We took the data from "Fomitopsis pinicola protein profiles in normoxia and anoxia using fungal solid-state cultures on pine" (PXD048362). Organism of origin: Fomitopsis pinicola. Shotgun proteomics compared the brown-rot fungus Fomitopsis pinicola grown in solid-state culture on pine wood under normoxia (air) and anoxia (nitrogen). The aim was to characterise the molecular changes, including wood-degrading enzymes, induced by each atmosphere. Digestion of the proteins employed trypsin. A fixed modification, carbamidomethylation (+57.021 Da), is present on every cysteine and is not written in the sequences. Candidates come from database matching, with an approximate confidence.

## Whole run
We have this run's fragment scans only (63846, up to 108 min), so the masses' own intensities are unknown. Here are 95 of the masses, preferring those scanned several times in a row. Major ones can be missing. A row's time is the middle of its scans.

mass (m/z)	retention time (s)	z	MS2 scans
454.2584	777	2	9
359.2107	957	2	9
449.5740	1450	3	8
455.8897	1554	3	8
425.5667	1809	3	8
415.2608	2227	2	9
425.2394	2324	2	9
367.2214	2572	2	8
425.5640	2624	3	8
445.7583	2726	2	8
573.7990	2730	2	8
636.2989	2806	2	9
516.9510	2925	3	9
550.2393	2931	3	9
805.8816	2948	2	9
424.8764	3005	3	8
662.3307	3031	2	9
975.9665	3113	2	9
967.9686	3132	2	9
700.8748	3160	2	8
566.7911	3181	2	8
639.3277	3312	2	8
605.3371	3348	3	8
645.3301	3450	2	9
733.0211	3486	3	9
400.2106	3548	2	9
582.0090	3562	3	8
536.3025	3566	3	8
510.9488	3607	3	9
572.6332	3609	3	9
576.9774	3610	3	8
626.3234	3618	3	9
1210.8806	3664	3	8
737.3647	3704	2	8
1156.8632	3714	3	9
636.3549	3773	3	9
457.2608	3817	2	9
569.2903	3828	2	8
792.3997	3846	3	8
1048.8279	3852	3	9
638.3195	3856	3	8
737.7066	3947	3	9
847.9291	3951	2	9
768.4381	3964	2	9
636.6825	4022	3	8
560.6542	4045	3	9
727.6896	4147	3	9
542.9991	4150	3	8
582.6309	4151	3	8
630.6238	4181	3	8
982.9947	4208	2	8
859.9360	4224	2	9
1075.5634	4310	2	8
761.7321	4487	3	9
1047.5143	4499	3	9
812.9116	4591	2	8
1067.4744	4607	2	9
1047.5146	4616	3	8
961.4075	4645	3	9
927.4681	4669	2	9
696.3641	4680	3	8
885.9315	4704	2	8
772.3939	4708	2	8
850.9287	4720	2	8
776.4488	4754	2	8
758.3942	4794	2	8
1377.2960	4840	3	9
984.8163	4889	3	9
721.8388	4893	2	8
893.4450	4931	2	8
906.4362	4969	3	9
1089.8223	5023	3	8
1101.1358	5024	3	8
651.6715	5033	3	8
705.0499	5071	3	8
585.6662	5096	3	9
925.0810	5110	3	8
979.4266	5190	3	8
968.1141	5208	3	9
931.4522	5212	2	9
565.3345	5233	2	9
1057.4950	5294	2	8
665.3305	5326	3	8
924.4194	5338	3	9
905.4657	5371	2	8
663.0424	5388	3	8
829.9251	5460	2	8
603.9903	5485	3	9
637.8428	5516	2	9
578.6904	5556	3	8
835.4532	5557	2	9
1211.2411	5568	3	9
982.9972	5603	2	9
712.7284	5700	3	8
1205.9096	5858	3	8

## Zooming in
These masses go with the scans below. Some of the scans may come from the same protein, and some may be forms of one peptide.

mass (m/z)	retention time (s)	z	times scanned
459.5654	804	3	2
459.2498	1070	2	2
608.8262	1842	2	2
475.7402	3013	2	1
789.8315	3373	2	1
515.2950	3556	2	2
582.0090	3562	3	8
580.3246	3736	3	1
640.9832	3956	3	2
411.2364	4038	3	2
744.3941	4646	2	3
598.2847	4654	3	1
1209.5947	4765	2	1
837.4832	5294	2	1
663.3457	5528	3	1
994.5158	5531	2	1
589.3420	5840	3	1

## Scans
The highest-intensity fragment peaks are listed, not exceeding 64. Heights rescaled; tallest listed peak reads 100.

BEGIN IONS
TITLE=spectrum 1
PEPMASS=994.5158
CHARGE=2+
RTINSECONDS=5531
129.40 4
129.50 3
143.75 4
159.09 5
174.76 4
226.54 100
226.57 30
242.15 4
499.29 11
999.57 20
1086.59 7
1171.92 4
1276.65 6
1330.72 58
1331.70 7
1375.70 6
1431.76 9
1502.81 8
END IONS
Assignments:
499.29	y5+
1375.70	y13+
1276.65	y12+
242.15	b2+
Best hit: LQEEIVTAFETLDPSAPK - about even, 60% or anything else - about even, 40%
Protein: coproporphyrinogen oxidase (FOMPIDRAFT_1025739, S8FAB7, Fomitopsis schrenkii), if the peptide is right

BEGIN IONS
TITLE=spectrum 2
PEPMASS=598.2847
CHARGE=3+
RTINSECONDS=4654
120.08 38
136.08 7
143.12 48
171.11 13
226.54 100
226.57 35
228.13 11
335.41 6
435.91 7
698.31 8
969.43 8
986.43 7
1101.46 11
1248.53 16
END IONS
Assignments:
143.12	a2+
120.08	immonium F
1248.53	y10+
171.11	b2+
228.13	b3+
1101.46	y9+
969.43	y8-NH3+
698.31	y11++
986.43	y8+
Best hit: GIGGLFFDDLSEEEHK - highly likely, 90%
Protein: coproporphyrinogen oxidase (FOMPIDRAFT_1025739, S8FAB7, Fomitopsis schrenkii)

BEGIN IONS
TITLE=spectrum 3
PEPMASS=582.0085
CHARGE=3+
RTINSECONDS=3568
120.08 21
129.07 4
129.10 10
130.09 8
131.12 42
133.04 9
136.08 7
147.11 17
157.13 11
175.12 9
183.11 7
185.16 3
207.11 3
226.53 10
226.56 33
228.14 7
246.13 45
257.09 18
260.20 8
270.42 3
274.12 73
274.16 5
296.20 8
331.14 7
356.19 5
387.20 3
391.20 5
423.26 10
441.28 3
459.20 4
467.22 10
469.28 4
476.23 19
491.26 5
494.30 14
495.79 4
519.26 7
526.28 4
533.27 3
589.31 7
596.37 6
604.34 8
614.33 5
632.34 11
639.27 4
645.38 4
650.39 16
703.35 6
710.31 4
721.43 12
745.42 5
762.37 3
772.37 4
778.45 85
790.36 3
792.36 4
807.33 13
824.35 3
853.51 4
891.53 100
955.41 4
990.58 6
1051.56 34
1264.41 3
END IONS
Assignments:
147.11	y1+
129.10	y1-H2O+
130.09	y1-NH3+
260.20	y2+
228.14	b3+
990.58	y10+
596.37	y6+
495.79	y10++
853.51	y9+
129.07	b2+
645.38	y13++
Best hit: AGVNISIVHGSLPPAAIK - highly likely, 90%
Protein: coproporphyrinogen oxidase (FOMPIDRAFT_1025739, S8FAB7, Fomitopsis schrenkii)
Probable co-eluting peptide: ICLGAGVAYIK [z=2] - b2+ 274.12, y3+ 423.26, y7+ 721.43, y8+ 778.45, y9+ 891.53, y10+ 1051.56

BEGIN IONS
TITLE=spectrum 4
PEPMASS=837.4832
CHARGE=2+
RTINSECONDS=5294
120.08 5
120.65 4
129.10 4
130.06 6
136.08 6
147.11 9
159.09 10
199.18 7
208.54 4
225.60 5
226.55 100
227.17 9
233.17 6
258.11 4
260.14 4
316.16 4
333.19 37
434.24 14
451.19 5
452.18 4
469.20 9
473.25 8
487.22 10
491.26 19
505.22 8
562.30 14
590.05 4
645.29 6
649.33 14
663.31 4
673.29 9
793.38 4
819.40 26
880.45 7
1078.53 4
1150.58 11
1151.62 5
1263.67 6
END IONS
Assignments:
1150.58	y11+
227.17	b2+
880.45	y8+
199.18	a2+
136.08	immonium Y
1263.67	y12+
Best hit: ILLAINGVVYDVTAGR - highly likely, 90%
Protein: Cytochrome b5 heme-binding domain-containing protein (FOMPIDRAFT_1022902, S8FLK8, Fomitopsis schrenkii)

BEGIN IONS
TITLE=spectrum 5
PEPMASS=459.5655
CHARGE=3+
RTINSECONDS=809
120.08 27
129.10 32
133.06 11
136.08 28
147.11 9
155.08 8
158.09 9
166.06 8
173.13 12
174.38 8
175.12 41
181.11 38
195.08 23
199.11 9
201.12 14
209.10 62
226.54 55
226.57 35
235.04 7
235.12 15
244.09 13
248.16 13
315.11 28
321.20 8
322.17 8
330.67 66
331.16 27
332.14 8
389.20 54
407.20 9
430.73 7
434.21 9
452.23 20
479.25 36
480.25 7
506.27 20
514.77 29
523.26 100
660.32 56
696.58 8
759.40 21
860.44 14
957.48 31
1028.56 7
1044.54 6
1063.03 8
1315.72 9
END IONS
Assignments:
523.26	y4+
330.67	y5++
209.10	internal HA
660.32	y5+
389.20	y10+++
175.12	y1+
181.11	internal HA-CO
479.25	y8++
957.48	y8+
514.77	y9++
136.08	immonium Y
195.08	b2-NH3+
759.40	y6+
452.23	y3+
235.12	internal PH
860.44	y7+
201.12	internal TV
173.13	internal TV-CO
407.20	internal HAPT
199.11	internal PT
158.09	y1-NH3+
332.14	b3-NH3+
430.73	y7++
Best hit: NPHAPTVHANYR - almost certain, 99%
Protein: coproporphyrinogen oxidase (FOMPIDRAFT_1025739, S8FAB7, Fomitopsis schrenkii)

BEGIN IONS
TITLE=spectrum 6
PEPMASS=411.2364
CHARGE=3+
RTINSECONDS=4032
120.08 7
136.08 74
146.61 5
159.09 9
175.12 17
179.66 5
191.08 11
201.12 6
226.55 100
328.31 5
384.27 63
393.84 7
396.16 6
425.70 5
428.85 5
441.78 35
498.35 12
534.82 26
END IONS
Assignments:
136.08	immonium Y
384.27	y6++
441.78	y7++
534.82	y8++
175.12	y1+
159.09	immonium W
Best hit: YWDLRPILR - almost certain, 99%
Protein: Transcriptional repressor Tup1 N-terminal domain-containing protein (FOMPIDRAFT_1154080, S8DKS9, Fomitopsis schrenkii)

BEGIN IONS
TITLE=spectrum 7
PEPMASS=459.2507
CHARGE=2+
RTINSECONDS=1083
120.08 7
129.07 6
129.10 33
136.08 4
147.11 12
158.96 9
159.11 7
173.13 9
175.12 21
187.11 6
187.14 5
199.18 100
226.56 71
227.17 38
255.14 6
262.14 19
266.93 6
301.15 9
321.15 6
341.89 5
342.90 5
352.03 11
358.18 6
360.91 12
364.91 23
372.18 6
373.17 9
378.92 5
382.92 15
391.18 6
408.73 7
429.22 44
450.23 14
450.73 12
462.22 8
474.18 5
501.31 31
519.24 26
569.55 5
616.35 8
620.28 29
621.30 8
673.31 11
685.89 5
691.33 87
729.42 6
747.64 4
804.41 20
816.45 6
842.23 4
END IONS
Assignments:
199.18	a2+
691.33	y7+
227.17	b2+
129.10	y1-H2O+
620.28	y6+
519.24	y5+
804.41	y8+
262.14	y2+
147.11	y1+
673.31	y7-H2O+
373.17	y3-H2O+
301.15	internal ATGA
462.22	y4+
129.07	internal GA
391.18	y3+
Best hit: LLATGAEDK - almost certain, 99%
Protein: Transcriptional repressor Tup1 N-terminal domain-containing protein (FOMPIDRAFT_1154080, S8DKS9, Fomitopsis schrenkii)

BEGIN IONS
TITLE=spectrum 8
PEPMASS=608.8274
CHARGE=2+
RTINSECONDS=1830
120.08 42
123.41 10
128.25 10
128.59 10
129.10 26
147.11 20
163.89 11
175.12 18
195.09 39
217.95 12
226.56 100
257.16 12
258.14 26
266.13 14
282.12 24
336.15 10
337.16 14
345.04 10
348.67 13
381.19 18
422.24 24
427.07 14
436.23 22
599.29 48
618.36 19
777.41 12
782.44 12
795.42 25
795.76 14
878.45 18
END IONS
Assignments:
599.29	b6+
120.08	immonium F
195.09	b2+
129.10	y1-H2O+
258.14	y2-NH3+
795.42	b8+
422.24	y3+
436.23	b5+
147.11	y1+
618.36	y5+
337.16	b4+
266.13	b3+
348.67	b7++
777.41	b8-H2O+
257.16	y2-H2O+
Best hit: HGAAVYPVFQK - almost certain, 99%
Protein: coproporphyrinogen oxidase (FOMPIDRAFT_1025739, S8FAB7, Fomitopsis schrenkii)

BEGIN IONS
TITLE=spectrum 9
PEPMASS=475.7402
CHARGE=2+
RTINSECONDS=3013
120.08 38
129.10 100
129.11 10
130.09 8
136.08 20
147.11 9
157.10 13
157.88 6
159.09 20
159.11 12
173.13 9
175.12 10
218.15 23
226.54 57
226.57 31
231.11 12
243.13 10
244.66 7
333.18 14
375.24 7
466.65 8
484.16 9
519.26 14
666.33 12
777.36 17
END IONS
Assignments:
129.10	a2+
120.08	immonium F
218.15	y2+
159.09	immonium W
777.36	y6-NH3+
519.26	y4+
333.18	y3+
157.10	b2+
666.33	y5+
147.11	y1+
130.09	y1-NH3+
Best hit: GVQFWDAK - almost certain, 99%
Protein: Transcriptional repressor Tup1 N-terminal domain-containing protein (FOMPIDRAFT_1154080, S8DKS9, Fomitopsis schrenkii)

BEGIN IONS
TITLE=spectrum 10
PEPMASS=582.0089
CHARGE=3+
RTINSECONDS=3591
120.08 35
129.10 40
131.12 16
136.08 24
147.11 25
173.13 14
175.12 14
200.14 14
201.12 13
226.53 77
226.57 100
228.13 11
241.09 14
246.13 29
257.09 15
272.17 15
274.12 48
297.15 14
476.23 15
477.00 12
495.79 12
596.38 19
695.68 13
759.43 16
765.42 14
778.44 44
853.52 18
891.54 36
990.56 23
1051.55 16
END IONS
The same precursor as scan 3 and at about the same time. Recurring here: that scan's b3+, y1+, y6+, y9+, y10+ and y10++.
Assignments:
129.10	y1-H2O+
147.11	y1+
990.56	y10+
596.38	y6+
853.52	y9+
200.14	a3+
495.79	y10++
228.13	b3+
Best hit: AGVNISIVHGSLPPAAIK - highly likely, 90%
Protein: coproporphyrinogen oxidase (FOMPIDRAFT_1025739, S8FAB7, Fomitopsis schrenkii)

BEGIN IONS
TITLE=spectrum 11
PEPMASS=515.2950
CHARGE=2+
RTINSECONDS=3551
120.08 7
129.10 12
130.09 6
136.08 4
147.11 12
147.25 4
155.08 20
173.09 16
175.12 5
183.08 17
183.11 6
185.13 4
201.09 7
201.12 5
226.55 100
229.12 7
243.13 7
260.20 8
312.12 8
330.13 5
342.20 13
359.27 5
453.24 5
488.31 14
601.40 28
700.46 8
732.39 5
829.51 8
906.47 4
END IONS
Assignments:
601.40	y5+
183.08	b2-H2O+
173.09	a2+
488.31	y4+
342.20	internal EVL
129.10	y1-H2O+
147.11	y1+
700.46	y6+
829.51	y7+
312.12	b3-H2O+
260.20	y2+
243.13	internal LE
201.09	b2+
229.12	internal EV
130.09	y1-NH3+
201.12	internal EV-CO
359.27	y3+
330.13	b3+
Best hit: EAEVLEVLK - almost certain, 99%
Protein: coproporphyrinogen oxidase (FOMPIDRAFT_1025739, S8FAB7, Fomitopsis schrenkii)

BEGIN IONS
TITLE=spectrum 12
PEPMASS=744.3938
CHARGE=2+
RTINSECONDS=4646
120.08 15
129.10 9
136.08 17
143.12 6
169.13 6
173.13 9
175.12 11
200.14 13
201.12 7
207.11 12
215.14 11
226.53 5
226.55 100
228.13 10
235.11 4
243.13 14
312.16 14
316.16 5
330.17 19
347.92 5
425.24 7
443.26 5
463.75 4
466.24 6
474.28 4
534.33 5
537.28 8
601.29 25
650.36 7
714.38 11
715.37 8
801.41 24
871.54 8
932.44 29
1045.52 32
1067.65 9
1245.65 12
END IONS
Assignments:
1045.52	y9+
932.44	y8+
601.29	y5+
801.41	y7+
330.17	b3+
243.13	b2+
312.16	b3-H2O+
1245.65	y11+
215.14	a2+
714.38	y6+
175.12	y1+
173.13	internal SI-CO
201.12	internal SI
425.24	b4-H2O+
443.26	b4+
Best hit: IESILMSLPEEAR - almost certain, 99%
Protein: coproporphyrinogen oxidase (FOMPIDRAFT_1025739, S8FAB7, Fomitopsis schrenkii)

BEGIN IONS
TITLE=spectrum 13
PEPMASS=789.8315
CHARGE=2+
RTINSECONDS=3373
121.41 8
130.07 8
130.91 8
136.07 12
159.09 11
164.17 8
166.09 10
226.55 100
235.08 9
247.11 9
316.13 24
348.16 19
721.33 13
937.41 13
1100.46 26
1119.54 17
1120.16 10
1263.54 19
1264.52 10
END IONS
Assignments:
1100.46	y10+
316.13	b2+
1263.54	y11+
937.41	y9+
721.33	y7+
136.07	immonium Y
159.09	immonium W
Best hit: WEYYTDMGAEGTR - highly likely, 90%
Protein: coproporphyrinogen oxidase (FOMPIDRAFT_1025739, S8FAB7, Fomitopsis schrenkii)

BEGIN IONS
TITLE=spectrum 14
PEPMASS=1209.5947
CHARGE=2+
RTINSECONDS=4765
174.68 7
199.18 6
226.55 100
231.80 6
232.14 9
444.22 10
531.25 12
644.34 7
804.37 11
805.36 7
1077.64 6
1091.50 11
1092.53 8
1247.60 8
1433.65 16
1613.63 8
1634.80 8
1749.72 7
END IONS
Assignments:
1433.65	y14+
531.25	y5+
1091.50	y10+
804.37	y7+
444.22	y4+
232.14	y2+
1247.60	y12+
644.34	y6+
199.18	a2+
Best hit: ILSINEDTVDAGVTSVCISPDGR - highly likely, 90%
Protein: Transcriptional repressor Tup1 N-terminal domain-containing protein (FOMPIDRAFT_1154080, S8DKS9, Fomitopsis schrenkii)

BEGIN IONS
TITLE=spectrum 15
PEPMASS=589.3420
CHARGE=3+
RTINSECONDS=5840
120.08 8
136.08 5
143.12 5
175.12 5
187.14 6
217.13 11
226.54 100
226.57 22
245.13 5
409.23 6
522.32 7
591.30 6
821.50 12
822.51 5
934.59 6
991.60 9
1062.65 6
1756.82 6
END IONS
Assignments:
821.50	y7+
991.60	y9+
120.08	immonium F
522.32	y4+
1062.65	y10+
409.23	y3+
591.30	internal PFFAAG
934.59	y8+
175.12	y1+
Best hit: GALPFFAAGISLVIHPR - highly likely, 90%
Protein: coproporphyrinogen oxidase (FOMPIDRAFT_1025739, S8FAB7, Fomitopsis schrenkii)

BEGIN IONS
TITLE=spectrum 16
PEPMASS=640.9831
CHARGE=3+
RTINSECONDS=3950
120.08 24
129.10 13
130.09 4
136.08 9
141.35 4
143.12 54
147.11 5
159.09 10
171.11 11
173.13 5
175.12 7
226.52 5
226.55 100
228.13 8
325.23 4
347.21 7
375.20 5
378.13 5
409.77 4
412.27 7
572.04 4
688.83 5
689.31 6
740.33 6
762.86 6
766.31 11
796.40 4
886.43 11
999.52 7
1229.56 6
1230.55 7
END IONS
Compared with scan 2, this peptide measures about 128.10 Da heavier. Shared peaks include scan 2's b2+ and b3+. Moved by the same mass: that scan's y9+ to 1229.56 (y10+ here).
Assignments:
143.12	a2+
120.08	immonium F
129.10	y1-H2O+
886.43	y7+
171.11	b2+
228.13	b3+
412.27	y3+
999.52	y8+
1230.55	y10+ 13C
1229.56	y10+
378.13	internal FDD
147.11	y1+
688.83	y11++
375.20	internal GGLF
130.09	y1-NH3+
Best hit: GIGGLFFDDLSEEEHKK - almost certain, 99%
Protein: coproporphyrinogen oxidase (FOMPIDRAFT_1025739, S8FAB7, Fomitopsis schrenkii)

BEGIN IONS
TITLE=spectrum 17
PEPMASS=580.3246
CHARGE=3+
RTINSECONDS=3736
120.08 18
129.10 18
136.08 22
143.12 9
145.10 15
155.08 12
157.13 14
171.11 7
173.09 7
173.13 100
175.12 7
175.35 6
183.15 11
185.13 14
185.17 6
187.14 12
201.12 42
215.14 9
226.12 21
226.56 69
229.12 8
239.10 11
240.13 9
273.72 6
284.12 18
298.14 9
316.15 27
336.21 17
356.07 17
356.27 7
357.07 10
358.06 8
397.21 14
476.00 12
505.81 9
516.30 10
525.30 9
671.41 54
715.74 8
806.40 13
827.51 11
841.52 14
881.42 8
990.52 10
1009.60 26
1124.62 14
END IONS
Assignments:
173.13	a2+
671.41	y6+
201.12	b2+
316.15	b3+
1009.60	y10+
284.12	internal DPA
129.10	y1-H2O+
336.21	y6++
397.21	internal PADL
841.52	y8+
525.30	internal PADLK
240.13	internal PAA
298.14	b3-H2O+
Best hit: SIDLSVDPAAVPADLKK - highly likely, 90%
Protein: a variant or close relative of Transcriptional repressor Tup1 N-terminal domain-containing protein (FOMPIDRAFT_1154080, S8DKS9, Fomitopsis schrenkii)

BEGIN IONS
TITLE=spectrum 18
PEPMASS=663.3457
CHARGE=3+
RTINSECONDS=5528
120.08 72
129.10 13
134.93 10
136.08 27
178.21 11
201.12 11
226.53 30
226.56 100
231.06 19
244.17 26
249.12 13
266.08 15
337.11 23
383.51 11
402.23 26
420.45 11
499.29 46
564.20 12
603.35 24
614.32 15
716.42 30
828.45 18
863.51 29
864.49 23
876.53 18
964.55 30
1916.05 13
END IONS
Assignments:
120.08	immonium F
499.29	y5+
244.17	y2+
402.23	y4+
828.45	y8+
614.32	y6+
129.10	y1-H2O+
Best hit: LQEEIVTAFETLDPSAPK - highly likely, 90%
Protein: coproporphyrinogen oxidase (FOMPIDRAFT_1025739, S8FAB7, Fomitopsis schrenkii)

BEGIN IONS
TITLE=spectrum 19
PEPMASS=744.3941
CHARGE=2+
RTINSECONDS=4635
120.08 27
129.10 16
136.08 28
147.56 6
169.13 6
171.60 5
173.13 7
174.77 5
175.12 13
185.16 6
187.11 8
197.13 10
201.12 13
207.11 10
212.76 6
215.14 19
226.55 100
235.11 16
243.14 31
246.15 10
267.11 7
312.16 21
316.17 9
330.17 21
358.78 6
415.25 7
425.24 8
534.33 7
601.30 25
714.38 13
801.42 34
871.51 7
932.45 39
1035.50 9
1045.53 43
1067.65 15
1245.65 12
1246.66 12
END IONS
Same precursor as scan 12 and at about the same time. Shared peaks include that scan's b3+, y1+, y5+, y6+, y7+, y8+, y9+ and y11+.
Assignments:
1045.53	y9+
932.45	y8+
801.42	y7+
243.14	b2+
601.30	y5+
330.17	b3+
312.16	b3-H2O+
215.14	a2+
175.12	y1+
714.38	y6+
201.12	internal SI
1246.66	y11+ 13C
1245.65	y11+
246.15	y2+
425.24	b4-H2O+
173.13	internal SI-CO
Best hit: IESILMSLPEEAR - almost certain, 99%
Protein: coproporphyrinogen oxidase (FOMPIDRAFT_1025739, S8FAB7, Fomitopsis schrenkii)

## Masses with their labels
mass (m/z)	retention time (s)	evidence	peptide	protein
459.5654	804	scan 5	NPHAPTVHANYR	coproporphyrinogen oxidase (S8FAB7)
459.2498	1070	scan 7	LLATGAEDK	Transcriptional repressor Tup1 N-terminal domain-containing protein (S8DKS9)
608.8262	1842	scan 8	HGAAVYPVFQK	coproporphyrinogen oxidase (S8FAB7)
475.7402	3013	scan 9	GVQFWDAK	Transcriptional repressor Tup1 N-terminal domain-containing protein (S8DKS9)
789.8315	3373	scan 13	WEYYTDMGAEGTR	coproporphyrinogen oxidase (S8FAB7)
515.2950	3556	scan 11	EAEVLEVLK	coproporphyrinogen oxidase (S8FAB7)
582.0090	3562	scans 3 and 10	AGVNISIVHGSLPPAAIK	coproporphyrinogen oxidase (S8FAB7)
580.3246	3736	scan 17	SIDLSVDPAAVPADLKK	a variant or close relative of Transcriptional repressor Tup1 N-terminal domain-containing protein (S8DKS9)
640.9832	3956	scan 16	GIGGLFFDDLSEEEHKK	coproporphyrinogen oxidase (S8FAB7)
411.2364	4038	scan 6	YWDLRPILR	Transcriptional repressor Tup1 N-terminal domain-containing protein (S8DKS9)
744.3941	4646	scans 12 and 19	IESILMSLPEEAR	coproporphyrinogen oxidase (S8FAB7)
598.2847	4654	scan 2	GIGGLFFDDLSEEEHK	coproporphyrinogen oxidase (S8FAB7)
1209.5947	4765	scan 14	ILSINEDTVDAGVTSVCISPDGR	Transcriptional repressor Tup1 N-terminal domain-containing protein (S8DKS9)
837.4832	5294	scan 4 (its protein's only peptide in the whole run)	ILLAINGVVYDVTAGR	Cytochrome b5 heme-binding domain-containing protein (S8FLK8) (rests on one peptide)
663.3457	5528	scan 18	LQEEIVTAFETLDPSAPK	coproporphyrinogen oxidase (S8FAB7)
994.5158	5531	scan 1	LQEEIVTAFETLDPSAPK (uncertain)	coproporphyrinogen oxidase (S8FAB7), if the peptide is right
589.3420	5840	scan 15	GALPFFAAGISLVIHPR	coproporphyrinogen oxidase (S8FAB7)

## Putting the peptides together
- Scans 2, 3, 5, 8, 10, 11, 12, 13, 15, 16, 18 and 19: 10 peptides of coproporphyrinogen oxidase (FOMPIDRAFT_1025739, S8FAB7, Fomitopsis schrenkii). These scans cover residues 12-29, 72-89, 107-135, 193-203, 219-235 and 322-356 of its 364 residues. Scan 1 may belong here too.
- Scans 6, 7, 9, 14 and 17: 5 peptides of Transcriptional repressor Tup1 N-terminal domain-containing protein (FOMPIDRAFT_1154080, S8DKS9, Fomitopsis schrenkii) or of its close relatives.